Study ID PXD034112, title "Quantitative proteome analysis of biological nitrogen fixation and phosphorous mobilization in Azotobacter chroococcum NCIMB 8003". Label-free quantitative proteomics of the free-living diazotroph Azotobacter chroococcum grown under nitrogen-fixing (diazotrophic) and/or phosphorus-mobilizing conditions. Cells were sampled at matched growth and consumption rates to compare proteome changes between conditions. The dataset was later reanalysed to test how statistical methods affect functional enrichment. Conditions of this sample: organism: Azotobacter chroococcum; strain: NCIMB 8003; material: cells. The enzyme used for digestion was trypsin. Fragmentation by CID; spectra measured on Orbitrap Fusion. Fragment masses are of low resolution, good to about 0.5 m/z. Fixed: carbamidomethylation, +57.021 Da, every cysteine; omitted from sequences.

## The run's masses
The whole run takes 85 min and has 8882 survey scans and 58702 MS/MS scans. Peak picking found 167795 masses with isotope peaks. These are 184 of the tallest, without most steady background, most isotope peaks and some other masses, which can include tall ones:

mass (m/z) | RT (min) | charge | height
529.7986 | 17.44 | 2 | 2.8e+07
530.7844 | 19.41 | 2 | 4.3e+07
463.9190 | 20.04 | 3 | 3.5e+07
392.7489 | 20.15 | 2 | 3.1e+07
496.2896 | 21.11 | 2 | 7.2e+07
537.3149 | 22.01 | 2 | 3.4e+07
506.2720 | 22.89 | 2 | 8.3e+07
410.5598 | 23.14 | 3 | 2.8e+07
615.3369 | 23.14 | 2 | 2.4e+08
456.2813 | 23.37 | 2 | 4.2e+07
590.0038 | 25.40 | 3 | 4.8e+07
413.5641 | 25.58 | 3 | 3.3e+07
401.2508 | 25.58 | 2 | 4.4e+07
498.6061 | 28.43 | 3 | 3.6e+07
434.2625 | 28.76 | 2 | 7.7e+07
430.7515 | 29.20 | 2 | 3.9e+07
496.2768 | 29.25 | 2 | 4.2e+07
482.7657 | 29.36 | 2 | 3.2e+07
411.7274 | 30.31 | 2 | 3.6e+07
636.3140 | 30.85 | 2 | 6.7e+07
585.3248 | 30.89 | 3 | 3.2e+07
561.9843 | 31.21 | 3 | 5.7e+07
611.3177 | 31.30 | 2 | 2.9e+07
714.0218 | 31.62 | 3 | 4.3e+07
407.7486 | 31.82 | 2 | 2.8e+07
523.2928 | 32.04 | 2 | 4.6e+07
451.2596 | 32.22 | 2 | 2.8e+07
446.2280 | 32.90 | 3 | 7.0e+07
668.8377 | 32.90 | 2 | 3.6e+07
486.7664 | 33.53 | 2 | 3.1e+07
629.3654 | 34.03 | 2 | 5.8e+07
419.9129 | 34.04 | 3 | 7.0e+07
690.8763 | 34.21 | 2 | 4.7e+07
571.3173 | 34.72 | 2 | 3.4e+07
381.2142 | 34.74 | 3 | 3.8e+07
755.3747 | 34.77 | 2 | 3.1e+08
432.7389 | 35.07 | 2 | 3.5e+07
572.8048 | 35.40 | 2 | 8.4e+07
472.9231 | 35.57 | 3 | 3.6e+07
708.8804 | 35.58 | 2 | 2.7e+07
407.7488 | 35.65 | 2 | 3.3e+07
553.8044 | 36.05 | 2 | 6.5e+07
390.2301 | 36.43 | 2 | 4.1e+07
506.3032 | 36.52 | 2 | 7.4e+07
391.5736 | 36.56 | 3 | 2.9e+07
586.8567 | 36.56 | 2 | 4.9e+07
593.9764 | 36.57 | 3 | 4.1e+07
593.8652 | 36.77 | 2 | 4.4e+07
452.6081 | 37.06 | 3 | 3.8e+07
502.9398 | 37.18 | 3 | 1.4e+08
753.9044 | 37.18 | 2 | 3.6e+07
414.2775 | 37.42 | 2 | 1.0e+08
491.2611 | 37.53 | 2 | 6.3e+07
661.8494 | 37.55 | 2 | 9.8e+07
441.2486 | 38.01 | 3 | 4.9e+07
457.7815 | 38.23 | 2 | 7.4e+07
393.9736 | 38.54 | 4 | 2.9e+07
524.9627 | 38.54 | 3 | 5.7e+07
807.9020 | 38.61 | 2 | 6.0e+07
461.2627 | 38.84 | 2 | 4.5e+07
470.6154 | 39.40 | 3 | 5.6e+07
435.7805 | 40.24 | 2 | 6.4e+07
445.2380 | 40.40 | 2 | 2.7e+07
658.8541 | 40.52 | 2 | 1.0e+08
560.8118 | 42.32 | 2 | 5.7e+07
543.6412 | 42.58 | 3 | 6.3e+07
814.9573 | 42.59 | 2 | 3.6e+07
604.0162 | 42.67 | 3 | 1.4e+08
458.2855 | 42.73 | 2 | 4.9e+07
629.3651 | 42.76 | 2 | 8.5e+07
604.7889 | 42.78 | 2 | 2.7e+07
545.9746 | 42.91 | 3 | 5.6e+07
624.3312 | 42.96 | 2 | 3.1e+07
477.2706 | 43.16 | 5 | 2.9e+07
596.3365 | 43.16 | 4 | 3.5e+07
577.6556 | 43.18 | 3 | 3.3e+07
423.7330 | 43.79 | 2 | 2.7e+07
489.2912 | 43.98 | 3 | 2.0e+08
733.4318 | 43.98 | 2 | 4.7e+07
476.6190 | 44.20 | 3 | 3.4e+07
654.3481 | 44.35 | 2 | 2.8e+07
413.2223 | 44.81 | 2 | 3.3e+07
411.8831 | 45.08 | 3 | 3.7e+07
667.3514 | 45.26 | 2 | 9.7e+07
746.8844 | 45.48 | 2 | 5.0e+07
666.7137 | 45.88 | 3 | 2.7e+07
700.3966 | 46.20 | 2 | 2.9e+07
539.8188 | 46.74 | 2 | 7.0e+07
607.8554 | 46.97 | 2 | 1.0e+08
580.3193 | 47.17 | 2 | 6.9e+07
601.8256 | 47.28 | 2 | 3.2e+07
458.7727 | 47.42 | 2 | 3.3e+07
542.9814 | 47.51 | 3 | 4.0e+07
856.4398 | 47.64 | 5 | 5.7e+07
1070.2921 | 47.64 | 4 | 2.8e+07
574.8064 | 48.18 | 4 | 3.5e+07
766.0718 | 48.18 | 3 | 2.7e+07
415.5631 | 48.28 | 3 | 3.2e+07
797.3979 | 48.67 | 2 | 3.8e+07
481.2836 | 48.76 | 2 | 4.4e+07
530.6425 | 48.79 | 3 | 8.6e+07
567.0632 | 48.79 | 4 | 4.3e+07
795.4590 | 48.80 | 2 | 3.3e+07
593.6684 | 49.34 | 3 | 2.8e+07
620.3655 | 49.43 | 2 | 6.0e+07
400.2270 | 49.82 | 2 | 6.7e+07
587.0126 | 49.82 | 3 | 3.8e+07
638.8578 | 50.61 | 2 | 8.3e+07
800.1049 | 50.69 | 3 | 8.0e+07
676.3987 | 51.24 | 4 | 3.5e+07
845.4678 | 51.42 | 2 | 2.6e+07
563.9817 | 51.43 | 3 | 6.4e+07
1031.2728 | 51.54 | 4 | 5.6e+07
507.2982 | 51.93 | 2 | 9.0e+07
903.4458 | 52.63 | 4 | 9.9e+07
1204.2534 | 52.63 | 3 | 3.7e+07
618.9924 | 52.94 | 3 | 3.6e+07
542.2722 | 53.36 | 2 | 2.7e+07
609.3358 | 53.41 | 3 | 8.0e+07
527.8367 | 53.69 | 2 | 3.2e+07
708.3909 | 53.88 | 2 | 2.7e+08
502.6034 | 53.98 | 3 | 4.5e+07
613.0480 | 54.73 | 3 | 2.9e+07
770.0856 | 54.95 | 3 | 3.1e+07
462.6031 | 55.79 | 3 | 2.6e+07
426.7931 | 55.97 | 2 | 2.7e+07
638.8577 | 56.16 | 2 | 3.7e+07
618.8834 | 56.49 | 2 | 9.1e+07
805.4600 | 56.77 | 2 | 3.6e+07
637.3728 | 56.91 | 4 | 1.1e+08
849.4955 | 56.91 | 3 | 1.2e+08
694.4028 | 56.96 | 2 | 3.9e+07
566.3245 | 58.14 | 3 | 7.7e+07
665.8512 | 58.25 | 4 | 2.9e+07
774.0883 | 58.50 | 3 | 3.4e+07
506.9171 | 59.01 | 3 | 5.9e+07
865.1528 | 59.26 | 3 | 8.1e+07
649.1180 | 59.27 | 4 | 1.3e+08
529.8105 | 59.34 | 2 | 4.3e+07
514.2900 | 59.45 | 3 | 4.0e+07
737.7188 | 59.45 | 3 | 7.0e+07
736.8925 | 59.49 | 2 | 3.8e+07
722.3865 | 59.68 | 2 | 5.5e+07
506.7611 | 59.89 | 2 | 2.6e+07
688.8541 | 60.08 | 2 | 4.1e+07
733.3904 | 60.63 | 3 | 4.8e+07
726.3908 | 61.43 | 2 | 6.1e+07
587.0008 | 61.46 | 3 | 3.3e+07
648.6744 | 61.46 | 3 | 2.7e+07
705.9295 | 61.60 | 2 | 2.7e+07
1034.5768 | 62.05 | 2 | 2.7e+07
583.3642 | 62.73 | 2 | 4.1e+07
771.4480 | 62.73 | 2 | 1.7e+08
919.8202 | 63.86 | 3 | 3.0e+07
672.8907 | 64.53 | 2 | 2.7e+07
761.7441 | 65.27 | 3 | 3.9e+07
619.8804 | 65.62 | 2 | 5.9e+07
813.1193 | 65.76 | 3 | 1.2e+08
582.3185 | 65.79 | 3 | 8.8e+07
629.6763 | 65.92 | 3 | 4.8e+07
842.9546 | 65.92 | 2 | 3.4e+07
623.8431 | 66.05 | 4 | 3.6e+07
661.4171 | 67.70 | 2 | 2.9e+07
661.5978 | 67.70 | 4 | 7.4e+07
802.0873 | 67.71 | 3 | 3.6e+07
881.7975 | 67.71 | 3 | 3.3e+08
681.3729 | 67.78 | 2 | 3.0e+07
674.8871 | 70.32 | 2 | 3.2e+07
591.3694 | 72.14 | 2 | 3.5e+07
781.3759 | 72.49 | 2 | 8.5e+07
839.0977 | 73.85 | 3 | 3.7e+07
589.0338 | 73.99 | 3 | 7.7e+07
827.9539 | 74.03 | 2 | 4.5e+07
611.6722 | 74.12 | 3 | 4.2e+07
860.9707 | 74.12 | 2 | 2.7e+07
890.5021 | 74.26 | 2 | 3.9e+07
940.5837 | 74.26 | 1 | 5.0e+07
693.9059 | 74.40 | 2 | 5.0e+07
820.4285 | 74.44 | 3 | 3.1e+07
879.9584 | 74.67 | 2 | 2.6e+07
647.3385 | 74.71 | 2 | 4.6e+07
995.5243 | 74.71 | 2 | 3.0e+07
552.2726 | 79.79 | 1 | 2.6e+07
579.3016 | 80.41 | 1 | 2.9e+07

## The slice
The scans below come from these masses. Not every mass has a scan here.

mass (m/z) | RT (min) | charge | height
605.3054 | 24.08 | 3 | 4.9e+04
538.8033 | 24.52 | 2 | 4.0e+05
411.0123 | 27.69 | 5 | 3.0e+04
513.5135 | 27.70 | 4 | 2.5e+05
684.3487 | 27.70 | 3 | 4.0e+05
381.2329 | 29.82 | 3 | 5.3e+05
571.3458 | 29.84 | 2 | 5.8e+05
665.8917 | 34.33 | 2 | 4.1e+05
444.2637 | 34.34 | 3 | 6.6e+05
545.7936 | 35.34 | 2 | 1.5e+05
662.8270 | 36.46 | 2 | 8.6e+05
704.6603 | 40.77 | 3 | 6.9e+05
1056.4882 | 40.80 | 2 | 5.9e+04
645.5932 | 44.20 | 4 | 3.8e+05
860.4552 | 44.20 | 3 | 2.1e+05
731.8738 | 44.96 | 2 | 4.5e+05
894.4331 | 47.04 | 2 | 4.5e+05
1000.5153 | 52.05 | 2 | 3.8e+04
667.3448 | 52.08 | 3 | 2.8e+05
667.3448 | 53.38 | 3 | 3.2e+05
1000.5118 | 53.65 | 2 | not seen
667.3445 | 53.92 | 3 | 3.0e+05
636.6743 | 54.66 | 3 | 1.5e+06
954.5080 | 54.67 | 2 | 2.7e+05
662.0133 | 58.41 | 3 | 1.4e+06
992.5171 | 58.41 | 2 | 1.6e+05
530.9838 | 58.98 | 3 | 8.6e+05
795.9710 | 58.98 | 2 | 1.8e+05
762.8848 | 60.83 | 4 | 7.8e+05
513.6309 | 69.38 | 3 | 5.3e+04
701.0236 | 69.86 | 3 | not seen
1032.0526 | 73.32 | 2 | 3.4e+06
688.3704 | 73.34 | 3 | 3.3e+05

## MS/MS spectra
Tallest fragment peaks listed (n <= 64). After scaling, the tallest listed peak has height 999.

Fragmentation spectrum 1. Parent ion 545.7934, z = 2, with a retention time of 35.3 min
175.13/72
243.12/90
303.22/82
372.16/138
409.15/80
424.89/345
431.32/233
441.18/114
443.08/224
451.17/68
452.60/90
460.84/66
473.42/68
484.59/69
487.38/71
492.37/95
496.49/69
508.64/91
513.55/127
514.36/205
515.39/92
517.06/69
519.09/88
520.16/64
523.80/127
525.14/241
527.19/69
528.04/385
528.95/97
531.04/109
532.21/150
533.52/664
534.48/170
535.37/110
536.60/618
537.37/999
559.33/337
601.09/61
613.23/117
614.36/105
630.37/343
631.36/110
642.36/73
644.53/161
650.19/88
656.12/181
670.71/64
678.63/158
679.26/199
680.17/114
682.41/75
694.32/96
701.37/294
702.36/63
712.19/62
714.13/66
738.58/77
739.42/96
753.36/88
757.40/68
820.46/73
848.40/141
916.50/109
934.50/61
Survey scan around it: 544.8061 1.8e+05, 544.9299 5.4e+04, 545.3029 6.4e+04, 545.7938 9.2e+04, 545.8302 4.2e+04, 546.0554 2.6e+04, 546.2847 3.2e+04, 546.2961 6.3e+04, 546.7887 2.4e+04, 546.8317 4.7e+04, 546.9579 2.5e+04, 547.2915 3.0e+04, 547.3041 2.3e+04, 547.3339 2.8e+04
Best hit: ELFAAQQQR [99%]
Fragment ions:
175.13: y1
243.12: b2
303.22: y2
372.16: b3-H2O
424.89: y7 2+
431.32: y3
514.36: b5-H2O
515.39: b5-H2O iso1
532.21: b5
536.60: precursor-H2O 2+
559.33: y4
630.37: y5
631.36: y5 iso1
642.36: b6-H2O
701.37: y6
702.36: y6 iso1
848.40: y7
916.50: b8

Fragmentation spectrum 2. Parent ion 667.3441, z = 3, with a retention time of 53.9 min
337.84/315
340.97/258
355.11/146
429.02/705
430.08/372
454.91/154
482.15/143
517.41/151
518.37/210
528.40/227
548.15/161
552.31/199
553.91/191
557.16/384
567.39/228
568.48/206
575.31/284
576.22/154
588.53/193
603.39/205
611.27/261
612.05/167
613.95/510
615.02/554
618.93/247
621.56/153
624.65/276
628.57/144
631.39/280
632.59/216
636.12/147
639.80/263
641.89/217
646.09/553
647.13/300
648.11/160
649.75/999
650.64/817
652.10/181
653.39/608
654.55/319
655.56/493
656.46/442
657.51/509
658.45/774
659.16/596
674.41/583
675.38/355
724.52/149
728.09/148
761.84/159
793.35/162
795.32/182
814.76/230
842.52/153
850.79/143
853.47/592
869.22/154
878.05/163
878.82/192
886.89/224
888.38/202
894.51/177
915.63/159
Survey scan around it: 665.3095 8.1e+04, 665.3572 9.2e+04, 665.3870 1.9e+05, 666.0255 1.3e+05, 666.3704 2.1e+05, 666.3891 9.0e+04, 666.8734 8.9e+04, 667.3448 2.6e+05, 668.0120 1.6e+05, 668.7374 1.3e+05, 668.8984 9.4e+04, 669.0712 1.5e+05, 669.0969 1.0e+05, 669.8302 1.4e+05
Best hit: LHGISTGEVAM(ox)DVPTMVAR [90%]
Fragment ions:
337.84: y6 2+
518.37: y9 2+
553.91: y10 2+
557.16: b11 2+
603.39: y11 2+
674.41: y6
795.32: b8
878.05: b17 2+
888.38: y8
894.51: b9

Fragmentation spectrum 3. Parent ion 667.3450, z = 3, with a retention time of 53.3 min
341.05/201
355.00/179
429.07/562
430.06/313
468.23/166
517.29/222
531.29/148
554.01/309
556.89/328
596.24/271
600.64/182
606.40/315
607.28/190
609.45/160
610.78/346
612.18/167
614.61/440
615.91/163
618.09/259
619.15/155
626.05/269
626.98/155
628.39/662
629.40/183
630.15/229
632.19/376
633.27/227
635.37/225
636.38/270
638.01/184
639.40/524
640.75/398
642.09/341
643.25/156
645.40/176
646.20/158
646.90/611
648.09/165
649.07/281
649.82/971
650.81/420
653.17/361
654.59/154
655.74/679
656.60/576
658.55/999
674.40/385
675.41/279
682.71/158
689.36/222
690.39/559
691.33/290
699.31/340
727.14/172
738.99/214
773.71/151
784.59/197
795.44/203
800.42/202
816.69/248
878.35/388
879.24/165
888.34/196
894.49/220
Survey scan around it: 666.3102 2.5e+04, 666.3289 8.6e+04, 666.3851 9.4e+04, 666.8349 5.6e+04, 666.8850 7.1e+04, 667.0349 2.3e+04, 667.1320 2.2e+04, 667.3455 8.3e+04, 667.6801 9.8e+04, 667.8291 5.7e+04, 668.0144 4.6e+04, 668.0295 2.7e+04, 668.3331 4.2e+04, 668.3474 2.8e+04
The same precursor as scan 2. Recurring here: that scan's b8, b9, b11 2+, b17 2+, y6, y8 and y10 2+.
Best hit: LHGISTGEVAM(ox)DVPTMVAR [80%]; alternatively LHGISTGEVAMDVPTM(ox)VAR [10%]
Fragment ions for the first candidate:
554.01: y10 2+
556.89: b11 2+
609.45: b6
614.61: b12 2+
674.40: y6
795.44: b8
878.35: b17 2+
888.34: y8
894.49: b9

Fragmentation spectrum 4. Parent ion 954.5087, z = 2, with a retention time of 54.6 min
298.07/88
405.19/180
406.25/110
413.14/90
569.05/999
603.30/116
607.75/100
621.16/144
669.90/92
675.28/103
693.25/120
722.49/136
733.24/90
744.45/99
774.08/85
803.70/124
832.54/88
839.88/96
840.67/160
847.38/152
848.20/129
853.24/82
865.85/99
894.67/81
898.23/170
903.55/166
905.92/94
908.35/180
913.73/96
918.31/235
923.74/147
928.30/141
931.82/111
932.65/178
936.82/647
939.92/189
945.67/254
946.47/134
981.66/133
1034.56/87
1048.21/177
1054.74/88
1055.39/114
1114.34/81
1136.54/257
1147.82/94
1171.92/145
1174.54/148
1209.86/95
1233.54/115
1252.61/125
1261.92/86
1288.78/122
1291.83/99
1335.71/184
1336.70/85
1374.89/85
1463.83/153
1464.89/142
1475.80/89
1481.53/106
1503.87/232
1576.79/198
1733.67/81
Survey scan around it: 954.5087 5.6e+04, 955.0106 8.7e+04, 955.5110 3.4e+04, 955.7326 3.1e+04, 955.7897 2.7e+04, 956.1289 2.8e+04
Best hit: NSIIQTDRFVLSETER [90%]
Fragment ions:
298.07: b3-NH3
405.19: y3
569.05: y9 2+
603.30: y5-H2O
621.16: y5
744.45: a7
928.30: b8
945.67: precursor-H2O 2+
1136.54: y9
1174.54: b10
1233.54: y10-H2O
1503.87: b13
1576.79: y13-NH3 or a14
1733.67: b15

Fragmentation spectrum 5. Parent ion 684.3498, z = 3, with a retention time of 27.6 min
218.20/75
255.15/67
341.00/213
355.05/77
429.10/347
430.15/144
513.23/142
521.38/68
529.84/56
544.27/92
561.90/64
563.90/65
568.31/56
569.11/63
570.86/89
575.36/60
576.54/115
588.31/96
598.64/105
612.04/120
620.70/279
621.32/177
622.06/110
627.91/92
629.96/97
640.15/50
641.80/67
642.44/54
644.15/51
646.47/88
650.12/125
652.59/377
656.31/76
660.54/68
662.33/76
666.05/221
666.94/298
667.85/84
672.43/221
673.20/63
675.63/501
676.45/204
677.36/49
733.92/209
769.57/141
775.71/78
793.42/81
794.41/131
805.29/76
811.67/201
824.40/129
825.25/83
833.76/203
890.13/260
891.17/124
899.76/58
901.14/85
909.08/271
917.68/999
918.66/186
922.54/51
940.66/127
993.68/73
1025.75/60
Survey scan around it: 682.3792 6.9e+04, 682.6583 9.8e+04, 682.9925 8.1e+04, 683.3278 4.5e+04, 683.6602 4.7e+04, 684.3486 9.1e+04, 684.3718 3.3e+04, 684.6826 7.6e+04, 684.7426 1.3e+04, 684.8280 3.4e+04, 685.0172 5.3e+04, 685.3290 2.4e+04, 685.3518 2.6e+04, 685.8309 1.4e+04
Best hit: NGTIQAIASHHQPHEPDAK [99%]
Fragment ions:
218.20: y2
255.15: b3-H2O
429.10: b9 2+
529.84: y9 2+
568.31: b6-NH3
598.64: y10 2+
629.96: b12 2+
641.80: y11 2+
646.47: y18 3+
733.92: y13 2+
769.57: y14 2+ or b8
793.42: y7
811.67: b15 2+
833.76: y15 2+
890.13: y16 2+
917.68: b17 2+
940.66: y17 2+
993.68: b10

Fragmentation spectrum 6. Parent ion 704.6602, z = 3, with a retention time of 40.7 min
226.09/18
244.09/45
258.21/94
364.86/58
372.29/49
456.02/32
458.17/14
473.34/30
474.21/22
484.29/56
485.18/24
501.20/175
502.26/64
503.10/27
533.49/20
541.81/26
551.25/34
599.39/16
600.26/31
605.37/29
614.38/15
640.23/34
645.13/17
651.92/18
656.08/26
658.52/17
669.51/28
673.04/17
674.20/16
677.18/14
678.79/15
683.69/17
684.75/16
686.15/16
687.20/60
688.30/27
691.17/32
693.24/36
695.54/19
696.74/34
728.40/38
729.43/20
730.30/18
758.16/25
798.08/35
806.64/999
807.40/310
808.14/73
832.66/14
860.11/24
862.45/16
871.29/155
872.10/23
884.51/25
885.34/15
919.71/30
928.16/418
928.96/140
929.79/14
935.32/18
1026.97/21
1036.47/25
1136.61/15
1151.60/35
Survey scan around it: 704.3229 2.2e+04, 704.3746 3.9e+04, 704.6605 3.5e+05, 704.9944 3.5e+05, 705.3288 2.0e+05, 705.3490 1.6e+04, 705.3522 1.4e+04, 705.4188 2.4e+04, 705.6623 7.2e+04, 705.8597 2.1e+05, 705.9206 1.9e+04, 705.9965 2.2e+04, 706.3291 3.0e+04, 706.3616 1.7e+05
Best hit: AWNEPGGNSNNQDPWGGRR [90%]
Fragment ions:
258.21: b2
364.86: y6 2+
372.29: b3
484.29: b4-NH3
485.18: b4-NH3 iso1
501.20: b4
502.26: b4 iso1
600.26: y10 2+
728.40: y6
758.16: y14 2+
806.64: y15 2+
871.29: y16 2+
928.16: y17 2+

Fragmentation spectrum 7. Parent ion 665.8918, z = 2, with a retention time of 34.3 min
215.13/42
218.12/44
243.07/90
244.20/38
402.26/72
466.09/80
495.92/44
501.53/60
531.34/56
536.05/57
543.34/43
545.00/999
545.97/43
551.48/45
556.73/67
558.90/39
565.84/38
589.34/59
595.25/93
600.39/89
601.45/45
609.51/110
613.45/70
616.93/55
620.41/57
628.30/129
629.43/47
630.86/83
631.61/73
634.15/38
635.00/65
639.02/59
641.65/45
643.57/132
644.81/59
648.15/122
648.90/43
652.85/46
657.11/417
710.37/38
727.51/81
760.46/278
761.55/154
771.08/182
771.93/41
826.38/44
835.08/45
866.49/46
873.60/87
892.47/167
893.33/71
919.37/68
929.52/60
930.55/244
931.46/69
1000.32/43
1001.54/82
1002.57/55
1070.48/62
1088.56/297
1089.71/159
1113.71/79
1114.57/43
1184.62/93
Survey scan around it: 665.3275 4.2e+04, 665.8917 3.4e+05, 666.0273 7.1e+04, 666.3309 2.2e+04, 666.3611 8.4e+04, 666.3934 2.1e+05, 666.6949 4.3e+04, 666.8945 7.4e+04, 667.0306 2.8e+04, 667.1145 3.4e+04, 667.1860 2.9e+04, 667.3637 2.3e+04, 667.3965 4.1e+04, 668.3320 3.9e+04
Best hit: IESAGLTKEALAK [99%]
Fragment ions:
215.13: a2
218.12: y2
243.07: b2
402.26: y4
466.09: y9 2+
531.34: y5
543.34: a6
545.00: y11 2+
600.39: y12-H2O 2+
609.51: y12 2+
657.11: precursor-H2O 2+
760.46: y7
761.55: y7 iso1
873.60: y8
929.52: b9
930.55: y9
931.46: y9 iso1
1001.54: y10
1002.57: y10 iso1
1088.56: y11
1089.71: y11 iso1
1113.71: b11
1114.57: b11 iso1
1184.62: b12

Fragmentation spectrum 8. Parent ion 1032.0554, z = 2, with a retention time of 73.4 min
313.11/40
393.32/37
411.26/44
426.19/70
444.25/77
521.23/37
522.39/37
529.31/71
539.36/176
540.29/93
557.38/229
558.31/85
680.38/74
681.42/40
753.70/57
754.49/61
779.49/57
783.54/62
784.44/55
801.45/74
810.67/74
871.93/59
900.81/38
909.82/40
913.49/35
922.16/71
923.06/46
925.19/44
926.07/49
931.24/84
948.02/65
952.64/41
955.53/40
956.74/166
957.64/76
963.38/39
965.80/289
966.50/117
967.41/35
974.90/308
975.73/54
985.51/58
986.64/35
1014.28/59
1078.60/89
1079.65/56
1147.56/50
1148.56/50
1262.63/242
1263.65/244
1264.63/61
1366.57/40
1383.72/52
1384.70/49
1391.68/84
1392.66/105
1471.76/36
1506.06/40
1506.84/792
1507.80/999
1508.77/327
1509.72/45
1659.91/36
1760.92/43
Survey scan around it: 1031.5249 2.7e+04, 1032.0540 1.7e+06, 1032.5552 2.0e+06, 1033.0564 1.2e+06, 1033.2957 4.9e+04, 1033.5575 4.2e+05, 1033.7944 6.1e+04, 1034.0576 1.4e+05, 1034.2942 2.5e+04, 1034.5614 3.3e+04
Best hit: ITQTLPFPSPSDVKFTTSP [99%]
Fragment ions:
426.19: b4-H2O
444.25: b4
529.31: a5
539.36: b5-H2O
557.38: b5
558.31: b5 iso1
680.38: y6
681.42: y6 iso1
779.49: y7
783.54: b7-H2O
801.45: b7
810.67: y15 2+
925.19: y17 2+
931.24: b17 2+
966.50: y18-H2O 2+
985.51: b9
986.64: b9 iso1
1078.60: y10
1079.65: y10 iso1
1147.56: y11-H2O
1148.56: y11-NH3
1262.63: y12
1383.72: b13
1384.70: b13 iso1
1391.68: y13-H2O
1392.66: y13-NH3
1506.84: y14

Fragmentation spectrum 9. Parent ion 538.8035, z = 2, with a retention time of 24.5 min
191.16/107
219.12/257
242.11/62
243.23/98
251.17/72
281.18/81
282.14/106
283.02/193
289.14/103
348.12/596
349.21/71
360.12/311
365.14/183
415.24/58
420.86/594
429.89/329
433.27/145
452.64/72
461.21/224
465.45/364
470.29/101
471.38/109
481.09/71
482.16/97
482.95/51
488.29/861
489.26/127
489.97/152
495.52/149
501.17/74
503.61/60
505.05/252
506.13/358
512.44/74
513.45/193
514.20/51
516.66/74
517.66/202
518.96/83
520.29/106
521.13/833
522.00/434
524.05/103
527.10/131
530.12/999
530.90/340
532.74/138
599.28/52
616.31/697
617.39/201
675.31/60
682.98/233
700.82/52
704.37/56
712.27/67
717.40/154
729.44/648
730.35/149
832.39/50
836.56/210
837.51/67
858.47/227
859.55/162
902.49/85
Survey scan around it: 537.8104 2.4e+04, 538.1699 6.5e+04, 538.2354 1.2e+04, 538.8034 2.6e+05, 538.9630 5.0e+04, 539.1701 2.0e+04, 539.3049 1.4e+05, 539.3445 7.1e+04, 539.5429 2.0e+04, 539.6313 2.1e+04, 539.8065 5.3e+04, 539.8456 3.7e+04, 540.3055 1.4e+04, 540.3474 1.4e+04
Best hit: FAELKQANR [99%]
Fragment ions:
191.16: a2
219.12: b2
289.14: y2
348.12: b3
360.12: y3
365.14: y6 2+
429.89: y7 2+
433.27: a4
461.21: b4
465.45: y8 2+
488.29: y4
489.26: y4 iso1
530.12: precursor-H2O 2+
599.28: y5-NH3
616.31: y5
617.39: y5 iso1
717.40: b6
729.44: y6
730.35: y6 iso1
858.47: y7
859.55: y7 iso1
902.49: b8

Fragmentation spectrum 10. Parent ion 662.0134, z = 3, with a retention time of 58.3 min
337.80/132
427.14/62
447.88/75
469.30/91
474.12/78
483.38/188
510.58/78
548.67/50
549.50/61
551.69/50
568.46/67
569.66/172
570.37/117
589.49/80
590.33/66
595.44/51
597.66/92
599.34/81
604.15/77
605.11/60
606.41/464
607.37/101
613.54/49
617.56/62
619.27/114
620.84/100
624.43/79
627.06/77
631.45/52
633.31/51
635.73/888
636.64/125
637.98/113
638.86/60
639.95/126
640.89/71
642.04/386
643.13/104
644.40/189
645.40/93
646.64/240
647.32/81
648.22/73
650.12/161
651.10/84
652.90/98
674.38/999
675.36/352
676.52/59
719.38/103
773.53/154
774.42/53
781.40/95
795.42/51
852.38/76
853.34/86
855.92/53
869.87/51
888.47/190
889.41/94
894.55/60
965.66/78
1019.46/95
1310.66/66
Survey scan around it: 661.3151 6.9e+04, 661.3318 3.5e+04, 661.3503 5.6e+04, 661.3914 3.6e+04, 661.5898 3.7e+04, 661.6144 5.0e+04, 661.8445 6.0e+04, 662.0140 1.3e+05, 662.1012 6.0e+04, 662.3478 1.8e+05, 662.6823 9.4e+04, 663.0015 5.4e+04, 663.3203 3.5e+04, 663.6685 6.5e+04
Relative to scan 2, the neutral mass is about 15.99 Da lighter. The peaks in common include scan 2's b8, b9, y6, y6 2+ and y8. Moved by the same mass, divided by the ion's charge: scan 2's b17 2+ to 869.87, y9 2+ to 510.58, y11 2+ to 595.44.
Best hit: LHGISTGEVAMDVPTMVAR [90%]
Fragment ions:
337.80: y6 2+
447.88: b9 2+
483.38: b10 2+
510.58: y9 2+
595.44: y11 2+
606.41: b12 2+
674.38: y6
675.36: y6 iso1
773.53: y7
774.42: y7 iso1
795.42: b8
869.87: b17 2+
888.47: y8
889.41: y8 iso1
894.55: b9
965.66: b10
1019.46: y9
1310.66: b13

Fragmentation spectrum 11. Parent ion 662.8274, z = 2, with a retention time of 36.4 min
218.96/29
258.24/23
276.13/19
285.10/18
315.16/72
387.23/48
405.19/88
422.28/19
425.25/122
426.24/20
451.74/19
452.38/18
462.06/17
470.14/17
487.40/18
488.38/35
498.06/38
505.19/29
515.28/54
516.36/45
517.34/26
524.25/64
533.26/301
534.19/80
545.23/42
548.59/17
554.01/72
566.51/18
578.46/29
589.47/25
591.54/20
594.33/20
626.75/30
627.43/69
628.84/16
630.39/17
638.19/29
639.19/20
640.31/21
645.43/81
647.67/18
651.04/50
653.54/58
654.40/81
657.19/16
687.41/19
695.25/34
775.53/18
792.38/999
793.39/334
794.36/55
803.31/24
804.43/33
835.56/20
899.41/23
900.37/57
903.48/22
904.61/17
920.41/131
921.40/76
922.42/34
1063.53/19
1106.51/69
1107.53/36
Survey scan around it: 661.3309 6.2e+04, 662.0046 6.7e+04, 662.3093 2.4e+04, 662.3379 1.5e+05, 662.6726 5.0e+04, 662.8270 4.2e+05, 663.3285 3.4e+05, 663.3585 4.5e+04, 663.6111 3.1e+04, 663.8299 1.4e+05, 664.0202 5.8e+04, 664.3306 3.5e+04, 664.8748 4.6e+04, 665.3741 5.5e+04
Best hit: FAGEQPGNVYSR [99%]
Fragment ions:
218.96: b2
258.24: b3-H2O
387.23: b4-H2O
405.19: b4
425.25: y3
426.24: y3 iso1
505.19: a5
515.28: b5-H2O
524.25: y4
533.26: b5
534.19: b5 iso1
638.19: y5
695.25: y6
792.38: y7
793.39: y7 iso1
900.37: b9
903.48: y8-NH3
920.41: y8
921.40: y8 iso1
1106.51: y10
1107.53: y10 iso1

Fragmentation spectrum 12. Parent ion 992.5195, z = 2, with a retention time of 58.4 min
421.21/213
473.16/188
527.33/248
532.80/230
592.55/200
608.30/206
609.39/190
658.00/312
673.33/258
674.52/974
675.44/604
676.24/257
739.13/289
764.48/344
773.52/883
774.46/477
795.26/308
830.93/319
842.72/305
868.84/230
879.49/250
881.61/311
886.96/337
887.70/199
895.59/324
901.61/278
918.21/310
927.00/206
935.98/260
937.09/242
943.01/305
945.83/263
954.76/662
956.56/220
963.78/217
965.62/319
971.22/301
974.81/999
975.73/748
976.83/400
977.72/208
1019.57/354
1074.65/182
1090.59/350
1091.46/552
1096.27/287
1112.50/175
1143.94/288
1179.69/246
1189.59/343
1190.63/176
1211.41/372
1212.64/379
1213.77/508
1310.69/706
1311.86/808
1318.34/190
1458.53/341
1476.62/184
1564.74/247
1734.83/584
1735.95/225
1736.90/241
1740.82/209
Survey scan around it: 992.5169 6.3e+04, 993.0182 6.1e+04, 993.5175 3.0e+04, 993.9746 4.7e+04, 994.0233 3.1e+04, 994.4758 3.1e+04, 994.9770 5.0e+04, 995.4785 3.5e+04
Same neutral mass as scan 10, at another charge and at about the same time. Recurring here: that scan's b10, b13, y6, y7 and y9.
Best hit: LHGISTGEVAMDVPTMVAR [99%]
Fragment ions:
421.21: b4
609.39: b6
674.52: y6
739.13: y14 2+
773.52: y7
774.46: y7 iso1
927.00: y18-H2O 2+
935.98: y18 2+
965.62: b10
1019.57: y9
1090.59: y10
1189.59: y11
1190.63: y11 iso1
1310.69: b13

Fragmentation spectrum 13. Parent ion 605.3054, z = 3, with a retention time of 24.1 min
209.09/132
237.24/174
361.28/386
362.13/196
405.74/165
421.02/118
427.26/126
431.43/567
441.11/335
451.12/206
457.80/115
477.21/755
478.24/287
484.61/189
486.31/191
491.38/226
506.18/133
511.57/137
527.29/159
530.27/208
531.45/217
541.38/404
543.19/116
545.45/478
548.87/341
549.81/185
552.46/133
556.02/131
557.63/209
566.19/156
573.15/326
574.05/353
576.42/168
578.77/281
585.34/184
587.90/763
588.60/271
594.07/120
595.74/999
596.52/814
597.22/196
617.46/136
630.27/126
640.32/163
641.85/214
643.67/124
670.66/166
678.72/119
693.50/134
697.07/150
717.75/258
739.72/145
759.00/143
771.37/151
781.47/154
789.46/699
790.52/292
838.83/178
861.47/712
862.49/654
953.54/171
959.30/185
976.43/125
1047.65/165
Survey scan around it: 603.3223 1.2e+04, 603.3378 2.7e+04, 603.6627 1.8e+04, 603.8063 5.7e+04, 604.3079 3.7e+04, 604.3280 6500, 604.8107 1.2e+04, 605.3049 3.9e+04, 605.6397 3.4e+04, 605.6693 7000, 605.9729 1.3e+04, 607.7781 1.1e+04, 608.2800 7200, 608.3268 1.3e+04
Best hit: HVANCGKADPAYGAGVAR [90%]
Fragment ions:
209.09: a2
237.24: b2 or y5 2+
431.43: y9 2+
477.21: b9 2+
530.27: y6
552.46: b11-H2O 2+
588.60: y12 2+
693.50: y7
697.07: y14 2+
789.46: y16 2+
838.83: y17 2+
861.47: y9
953.54: b9
976.43: y10
1047.65: y11

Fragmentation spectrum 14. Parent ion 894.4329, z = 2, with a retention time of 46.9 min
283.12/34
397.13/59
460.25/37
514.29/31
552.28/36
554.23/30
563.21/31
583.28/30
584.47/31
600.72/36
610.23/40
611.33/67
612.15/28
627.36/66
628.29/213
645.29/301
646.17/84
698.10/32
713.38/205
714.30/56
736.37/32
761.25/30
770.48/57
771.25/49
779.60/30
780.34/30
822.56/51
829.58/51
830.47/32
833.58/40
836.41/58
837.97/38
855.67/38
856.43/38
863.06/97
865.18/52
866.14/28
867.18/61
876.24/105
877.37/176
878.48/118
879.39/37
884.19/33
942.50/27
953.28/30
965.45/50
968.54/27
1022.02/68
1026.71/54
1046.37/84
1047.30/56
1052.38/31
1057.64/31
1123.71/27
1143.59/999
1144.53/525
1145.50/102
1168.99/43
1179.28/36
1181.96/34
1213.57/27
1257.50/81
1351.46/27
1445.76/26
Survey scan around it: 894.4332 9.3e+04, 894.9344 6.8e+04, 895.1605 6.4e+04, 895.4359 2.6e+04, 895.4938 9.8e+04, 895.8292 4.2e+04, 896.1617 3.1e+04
Best hit: TFNPANPPAYEQDAPR [99%]
Fragment ions:
460.25: b4
514.29: b5-NH3
627.36: b6-H2O
628.29: b6-NH3
645.29: b6
646.17: b6 iso1
713.38: y13 2+
770.48: y14 2+
1046.37: y9
1047.30: y9 iso1
1143.59: y10
1144.53: y10 iso1
1257.50: y11
1445.76: b13

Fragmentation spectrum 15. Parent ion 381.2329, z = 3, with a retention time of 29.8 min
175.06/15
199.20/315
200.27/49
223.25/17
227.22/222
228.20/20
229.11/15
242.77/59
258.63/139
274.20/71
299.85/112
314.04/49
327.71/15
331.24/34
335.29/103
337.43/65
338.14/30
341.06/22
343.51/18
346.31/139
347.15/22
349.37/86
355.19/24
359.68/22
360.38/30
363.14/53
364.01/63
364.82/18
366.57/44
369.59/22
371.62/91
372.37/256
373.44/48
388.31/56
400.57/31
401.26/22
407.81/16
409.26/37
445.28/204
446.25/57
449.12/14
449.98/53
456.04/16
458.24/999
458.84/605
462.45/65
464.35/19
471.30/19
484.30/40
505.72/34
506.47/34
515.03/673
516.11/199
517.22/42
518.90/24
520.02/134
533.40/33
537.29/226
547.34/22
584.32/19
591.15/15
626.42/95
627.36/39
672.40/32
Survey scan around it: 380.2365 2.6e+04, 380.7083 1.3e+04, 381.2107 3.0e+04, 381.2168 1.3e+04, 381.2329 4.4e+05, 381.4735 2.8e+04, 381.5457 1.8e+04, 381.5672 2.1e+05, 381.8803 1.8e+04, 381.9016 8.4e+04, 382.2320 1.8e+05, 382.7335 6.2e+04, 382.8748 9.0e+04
Best hit: LLDKGVAGNVR [99%]
Fragment ions:
199.20: a2
227.22: b2
258.63: y5 2+
274.20: y2
349.37: b7 2+
388.31: y3
445.28: y4
446.25: y4 iso1
458.24: y9 2+
484.30: b10 2+
515.03: y10 2+
626.42: b6
627.36: b6 iso1
672.40: y7

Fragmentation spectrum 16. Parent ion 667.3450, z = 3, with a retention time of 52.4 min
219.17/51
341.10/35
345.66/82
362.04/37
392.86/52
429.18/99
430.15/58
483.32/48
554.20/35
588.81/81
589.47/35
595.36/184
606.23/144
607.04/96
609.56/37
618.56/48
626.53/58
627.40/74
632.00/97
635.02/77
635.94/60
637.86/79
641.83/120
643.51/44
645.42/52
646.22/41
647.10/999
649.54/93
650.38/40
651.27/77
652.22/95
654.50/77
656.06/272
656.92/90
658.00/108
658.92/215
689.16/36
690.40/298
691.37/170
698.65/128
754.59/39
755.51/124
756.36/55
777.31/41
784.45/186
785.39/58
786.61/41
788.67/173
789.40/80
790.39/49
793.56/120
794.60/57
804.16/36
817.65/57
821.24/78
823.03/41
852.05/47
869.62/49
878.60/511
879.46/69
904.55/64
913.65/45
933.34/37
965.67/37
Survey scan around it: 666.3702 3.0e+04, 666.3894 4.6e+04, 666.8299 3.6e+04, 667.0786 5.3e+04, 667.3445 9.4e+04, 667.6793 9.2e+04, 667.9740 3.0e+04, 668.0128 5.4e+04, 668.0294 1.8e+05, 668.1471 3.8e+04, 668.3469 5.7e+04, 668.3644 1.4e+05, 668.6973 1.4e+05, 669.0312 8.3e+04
Relative to scan 12, this peptide measures about 15.99 Da heavier. The peaks in common include that scan's b10. Shifted by that mass: scan 12's y6 to 690.40, y7 to 789.40.
Best hit: LHGISTGEVAMDVPTM(ox)VAR [99%]
Fragment ions:
483.32: b10 2+
606.23: b12 2+
647.10: b13-H2O 2+
656.06: b13 2+
658.92: y12-H2O 2+
690.40: y6
691.37: y6 iso1
789.40: y7
913.65: b18 2+
965.67: b10

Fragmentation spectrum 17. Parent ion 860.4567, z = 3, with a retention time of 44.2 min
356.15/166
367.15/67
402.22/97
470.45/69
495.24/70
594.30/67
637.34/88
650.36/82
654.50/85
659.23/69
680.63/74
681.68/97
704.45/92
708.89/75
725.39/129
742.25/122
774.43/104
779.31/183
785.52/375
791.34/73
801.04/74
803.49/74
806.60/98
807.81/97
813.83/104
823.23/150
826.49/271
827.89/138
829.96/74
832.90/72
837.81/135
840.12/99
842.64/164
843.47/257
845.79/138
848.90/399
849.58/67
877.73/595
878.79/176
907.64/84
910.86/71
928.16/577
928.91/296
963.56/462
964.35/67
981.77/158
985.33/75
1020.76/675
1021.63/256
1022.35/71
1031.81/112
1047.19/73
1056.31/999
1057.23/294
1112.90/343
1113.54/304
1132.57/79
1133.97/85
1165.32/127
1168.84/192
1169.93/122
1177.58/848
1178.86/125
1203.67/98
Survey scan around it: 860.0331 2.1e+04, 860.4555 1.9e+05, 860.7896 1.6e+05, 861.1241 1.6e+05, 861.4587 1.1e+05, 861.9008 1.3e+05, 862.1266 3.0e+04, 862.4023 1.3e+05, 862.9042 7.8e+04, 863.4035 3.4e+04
Best hit: LIEIANATGADAISHGATGKGNDQVR [90%]
Fragment ions:
356.15: b3
402.22: y3
637.34: b6-NH3
654.50: b6
725.39: b7
742.25: y23 3+
785.52: y24 3+
803.49: b17 2+
813.83: y16 2+
826.49: b8
848.90: y17 2+
877.73: y18 2+
928.16: y19 2+
963.56: y20 2+
1020.76: y21 2+
1047.19: y22-H2O 2+
1056.31: y22 2+
1112.90: y23 2+

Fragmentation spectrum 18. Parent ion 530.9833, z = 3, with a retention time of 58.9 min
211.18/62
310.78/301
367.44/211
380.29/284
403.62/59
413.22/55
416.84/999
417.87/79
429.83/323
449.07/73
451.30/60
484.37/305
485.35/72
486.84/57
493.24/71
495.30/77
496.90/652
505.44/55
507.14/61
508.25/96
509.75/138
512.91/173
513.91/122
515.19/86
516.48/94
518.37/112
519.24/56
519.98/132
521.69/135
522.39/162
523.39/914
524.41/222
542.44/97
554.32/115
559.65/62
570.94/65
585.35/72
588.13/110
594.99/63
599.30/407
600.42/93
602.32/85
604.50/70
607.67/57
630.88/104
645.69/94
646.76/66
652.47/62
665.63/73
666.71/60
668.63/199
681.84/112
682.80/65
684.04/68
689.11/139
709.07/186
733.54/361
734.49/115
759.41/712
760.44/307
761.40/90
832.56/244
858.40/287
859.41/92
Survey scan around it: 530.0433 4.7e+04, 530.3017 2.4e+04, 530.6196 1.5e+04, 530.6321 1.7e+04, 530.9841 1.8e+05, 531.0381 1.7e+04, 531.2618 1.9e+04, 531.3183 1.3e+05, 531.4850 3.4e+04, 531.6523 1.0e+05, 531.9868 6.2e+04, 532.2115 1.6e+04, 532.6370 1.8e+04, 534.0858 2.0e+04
Best hit: RLPGVPLVCDPVLR [99%]
Fragment ions:
310.78: b6 2+
367.44: b7 2+
380.29: y6 2+
416.84: b8 2+
429.83: y7 2+
484.37: y4
485.35: y4 iso1
496.90: b9 2+
505.44: b5-H2O
523.39: b5
524.41: b5 iso1
554.32: b10 2+
599.30: y5
600.42: y5 iso1
709.07: b13 2+ or y13-H2O 2+
733.54: b7
734.49: b7 iso1
759.41: y6
760.44: y6 iso1
832.56: b8
858.40: y7
859.41: y7 iso1

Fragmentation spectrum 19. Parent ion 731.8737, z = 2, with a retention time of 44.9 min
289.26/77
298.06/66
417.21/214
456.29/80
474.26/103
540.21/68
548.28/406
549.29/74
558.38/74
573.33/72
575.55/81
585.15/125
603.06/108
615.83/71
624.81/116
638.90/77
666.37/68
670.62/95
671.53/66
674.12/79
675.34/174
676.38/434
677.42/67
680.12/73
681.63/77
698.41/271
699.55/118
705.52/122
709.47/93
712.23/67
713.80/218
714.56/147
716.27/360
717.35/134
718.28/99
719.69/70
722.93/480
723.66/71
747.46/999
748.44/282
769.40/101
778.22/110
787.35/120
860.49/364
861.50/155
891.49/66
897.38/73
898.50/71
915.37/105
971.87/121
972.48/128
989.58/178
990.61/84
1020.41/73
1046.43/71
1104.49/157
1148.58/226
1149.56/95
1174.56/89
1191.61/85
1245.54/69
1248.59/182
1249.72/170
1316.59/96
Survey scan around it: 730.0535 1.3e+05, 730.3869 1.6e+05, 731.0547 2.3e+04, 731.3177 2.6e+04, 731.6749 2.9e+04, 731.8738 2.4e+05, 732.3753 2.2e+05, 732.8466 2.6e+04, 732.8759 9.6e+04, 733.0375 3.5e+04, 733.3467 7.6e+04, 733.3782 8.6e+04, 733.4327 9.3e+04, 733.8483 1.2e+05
Best hit: LTGSDEIAQMQAAK [99%]
Fragment ions:
289.26: y3
417.21: y4
456.29: b5-H2O
474.26: b5
548.28: y5
549.29: y5 iso1
585.15: b6-H2O
615.83: y12-H2O 2+
624.81: y12 2+
666.37: y13-H2O 2+
675.34: y13 2+
676.38: y6
677.42: y6 iso1
698.41: b7-H2O
699.55: b7-H2O iso1
716.27: b7
717.35: b7 iso1
722.93: precursor-H2O 2+
747.46: y7
748.44: y7 iso1
769.40: b8-H2O
787.35: b8
860.49: y8
861.50: y8 iso1
897.38: b9-H2O
915.37: b9
972.48: y9-NH3
989.58: y9
990.61: y9 iso1
1046.43: b10
1104.49: y10
1174.56: b11
1191.61: y11
1245.54: b12
1248.59: y12
1249.72: y12 iso1
1316.59: b13

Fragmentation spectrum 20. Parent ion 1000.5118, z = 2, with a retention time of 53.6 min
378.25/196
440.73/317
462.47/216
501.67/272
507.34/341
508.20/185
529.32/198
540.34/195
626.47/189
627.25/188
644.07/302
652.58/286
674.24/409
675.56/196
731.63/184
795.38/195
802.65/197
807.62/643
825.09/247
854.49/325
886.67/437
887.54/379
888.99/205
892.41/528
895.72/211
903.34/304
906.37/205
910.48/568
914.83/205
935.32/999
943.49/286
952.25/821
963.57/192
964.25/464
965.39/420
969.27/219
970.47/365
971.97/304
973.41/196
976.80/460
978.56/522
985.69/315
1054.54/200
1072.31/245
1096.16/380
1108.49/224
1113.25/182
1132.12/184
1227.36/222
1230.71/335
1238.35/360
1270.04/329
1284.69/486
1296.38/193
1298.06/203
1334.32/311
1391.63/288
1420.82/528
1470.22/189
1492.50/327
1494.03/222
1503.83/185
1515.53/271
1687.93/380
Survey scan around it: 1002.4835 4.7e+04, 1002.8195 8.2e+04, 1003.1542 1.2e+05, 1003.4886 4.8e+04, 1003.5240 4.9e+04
Best hit: LHGISTGEVAM(ox)DVPTMVAR [90%]
Fragment ions:
674.24: y6
795.38: b8
1227.36: b12
1334.32: y12
1391.63: y13
1492.50: y14

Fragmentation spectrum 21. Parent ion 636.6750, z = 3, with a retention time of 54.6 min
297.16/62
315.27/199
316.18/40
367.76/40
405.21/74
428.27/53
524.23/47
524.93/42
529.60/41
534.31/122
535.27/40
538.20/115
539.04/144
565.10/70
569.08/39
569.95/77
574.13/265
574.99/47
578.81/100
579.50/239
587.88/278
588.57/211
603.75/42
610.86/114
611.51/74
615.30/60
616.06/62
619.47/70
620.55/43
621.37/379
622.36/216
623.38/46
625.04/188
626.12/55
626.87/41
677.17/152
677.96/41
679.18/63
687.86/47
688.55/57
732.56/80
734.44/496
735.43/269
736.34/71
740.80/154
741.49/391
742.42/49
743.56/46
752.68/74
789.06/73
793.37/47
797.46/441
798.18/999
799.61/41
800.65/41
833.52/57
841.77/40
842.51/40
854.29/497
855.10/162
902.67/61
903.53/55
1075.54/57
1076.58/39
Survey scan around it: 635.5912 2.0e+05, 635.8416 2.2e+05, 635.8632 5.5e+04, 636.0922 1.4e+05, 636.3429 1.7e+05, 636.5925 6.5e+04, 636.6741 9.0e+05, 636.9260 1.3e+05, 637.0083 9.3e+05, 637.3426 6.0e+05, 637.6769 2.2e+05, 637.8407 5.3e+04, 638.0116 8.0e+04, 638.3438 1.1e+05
Same neutral mass as scan 4, in a different charge state and at about the same time. The peaks in common include scan 4's y3, y5 and y9 2+.
Best hit: NSIIQTDRFVLSETER [99%]
Fragment ions:
315.27: b3
405.21: y3
428.27: b4
534.31: y4
535.27: y4 iso1
538.20: b9 2+ or b5-H2O
569.08: y9 2+
578.81: b10-H2O 2+
587.88: b10 2+
621.37: y5
677.17: y11 2+
734.44: y6
735.43: y6 iso1
740.80: y12 2+
752.68: b13 2+
797.46: y13 2+
833.52: y7
854.29: y14 2+
1075.54: b9
1076.58: b9 iso1

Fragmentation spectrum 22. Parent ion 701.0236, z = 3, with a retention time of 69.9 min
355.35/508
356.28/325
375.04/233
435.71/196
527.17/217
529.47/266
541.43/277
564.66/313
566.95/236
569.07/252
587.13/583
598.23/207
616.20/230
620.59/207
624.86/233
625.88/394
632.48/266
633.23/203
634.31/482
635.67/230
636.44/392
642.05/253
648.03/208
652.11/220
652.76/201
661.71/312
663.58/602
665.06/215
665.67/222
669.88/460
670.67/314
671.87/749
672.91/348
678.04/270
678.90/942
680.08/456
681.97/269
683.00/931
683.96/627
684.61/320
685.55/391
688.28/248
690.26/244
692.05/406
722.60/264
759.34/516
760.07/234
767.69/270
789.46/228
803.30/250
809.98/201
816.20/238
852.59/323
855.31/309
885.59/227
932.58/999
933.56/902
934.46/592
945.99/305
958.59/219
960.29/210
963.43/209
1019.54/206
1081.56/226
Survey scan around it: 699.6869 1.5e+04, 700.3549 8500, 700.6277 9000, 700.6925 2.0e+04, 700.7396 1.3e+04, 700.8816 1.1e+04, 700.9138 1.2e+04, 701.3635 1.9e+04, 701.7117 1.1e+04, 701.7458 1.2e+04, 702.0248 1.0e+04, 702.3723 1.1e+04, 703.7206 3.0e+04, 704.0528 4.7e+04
Best hit: DHDTSGLEILIM(ox)SPVEATR at M+1 [55%]; alternatively none of these [45%]
Fragment ions:
541.43: b10 2+
566.95: y10 2+
598.23: b11 2+
688.28: y12 2+
759.34: y7
855.31: b8
963.43: b18 2+
1019.54: y9
1081.56: b10

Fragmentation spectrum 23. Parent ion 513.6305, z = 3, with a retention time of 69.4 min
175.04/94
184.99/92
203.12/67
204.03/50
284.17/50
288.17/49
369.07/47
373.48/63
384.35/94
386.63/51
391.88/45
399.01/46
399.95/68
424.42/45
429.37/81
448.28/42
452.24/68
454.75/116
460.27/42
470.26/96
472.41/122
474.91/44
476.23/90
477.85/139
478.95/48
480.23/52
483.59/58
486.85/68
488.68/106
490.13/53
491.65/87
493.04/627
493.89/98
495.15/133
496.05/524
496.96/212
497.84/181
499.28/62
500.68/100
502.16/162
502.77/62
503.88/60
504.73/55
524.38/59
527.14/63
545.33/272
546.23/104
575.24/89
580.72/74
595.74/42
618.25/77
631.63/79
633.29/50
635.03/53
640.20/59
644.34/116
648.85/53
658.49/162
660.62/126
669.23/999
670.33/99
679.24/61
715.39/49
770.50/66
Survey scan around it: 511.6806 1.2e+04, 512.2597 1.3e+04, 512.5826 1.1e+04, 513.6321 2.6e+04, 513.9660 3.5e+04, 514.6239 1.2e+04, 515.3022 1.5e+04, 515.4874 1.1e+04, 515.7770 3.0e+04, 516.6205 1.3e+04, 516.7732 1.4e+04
Best hit: TTFKAFANLGDLLK [99%]
Fragment ions:
175.04: a2
203.12: b2
384.35: b7 2+
460.27: b4-H2O
470.26: y4-H2O
496.05: y9 2+
545.33: y5
546.23: y5 iso1
658.49: y6
669.23: y12 2+

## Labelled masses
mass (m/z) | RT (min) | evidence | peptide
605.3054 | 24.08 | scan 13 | HVANCGKADPAYGAGVAR
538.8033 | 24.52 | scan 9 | FAELKQANR
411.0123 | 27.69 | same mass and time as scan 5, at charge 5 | NGTIQAIASHHQPHEPDAK
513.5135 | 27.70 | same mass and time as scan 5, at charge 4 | NGTIQAIASHHQPHEPDAK
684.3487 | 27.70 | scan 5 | NGTIQAIASHHQPHEPDAK
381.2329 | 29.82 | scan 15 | LLDKGVAGNVR
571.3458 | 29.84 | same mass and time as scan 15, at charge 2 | LLDKGVAGNVR
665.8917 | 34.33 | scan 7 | IESAGLTKEALAK
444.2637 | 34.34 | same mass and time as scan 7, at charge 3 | IESAGLTKEALAK
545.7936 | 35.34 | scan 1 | ELFAAQQQR
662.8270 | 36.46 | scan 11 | FAGEQPGNVYSR
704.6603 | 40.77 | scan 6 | AWNEPGGNSNNQDPWGGRR
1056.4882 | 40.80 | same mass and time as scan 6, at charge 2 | AWNEPGGNSNNQDPWGGRR
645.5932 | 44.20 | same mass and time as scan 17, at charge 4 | LIEIANATGADAISHGATGKGNDQVR
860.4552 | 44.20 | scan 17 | LIEIANATGADAISHGATGKGNDQVR
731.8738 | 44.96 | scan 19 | LTGSDEIAQMQAAK
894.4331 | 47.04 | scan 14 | TFNPANPPAYEQDAPR
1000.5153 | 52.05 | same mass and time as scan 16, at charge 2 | LHGISTGEVAMDVPTM(ox)VAR
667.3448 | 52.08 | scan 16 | LHGISTGEVAMDVPTM(ox)VAR
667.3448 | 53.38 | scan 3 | LHGISTGEVAM(ox)DVPTMVAR (site uncertain)
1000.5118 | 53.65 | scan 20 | LHGISTGEVAM(ox)DVPTMVAR
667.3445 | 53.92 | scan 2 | LHGISTGEVAM(ox)DVPTMVAR
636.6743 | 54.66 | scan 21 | NSIIQTDRFVLSETER
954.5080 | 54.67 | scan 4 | NSIIQTDRFVLSETER
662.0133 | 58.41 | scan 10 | LHGISTGEVAMDVPTMVAR
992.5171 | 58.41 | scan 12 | LHGISTGEVAMDVPTMVAR
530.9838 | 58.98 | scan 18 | RLPGVPLVCDPVLR
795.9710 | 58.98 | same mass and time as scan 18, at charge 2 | RLPGVPLVCDPVLR
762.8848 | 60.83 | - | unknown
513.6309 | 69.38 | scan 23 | TTFKAFANLGDLLK
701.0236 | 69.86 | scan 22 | DHDTSGLEILIM(ox)SPVEATR at M+1 (uncertain)
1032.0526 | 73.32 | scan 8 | ITQTLPFPSPSDVKFTTSP
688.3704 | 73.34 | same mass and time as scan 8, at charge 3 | ITQTLPFPSPSDVKFTTSP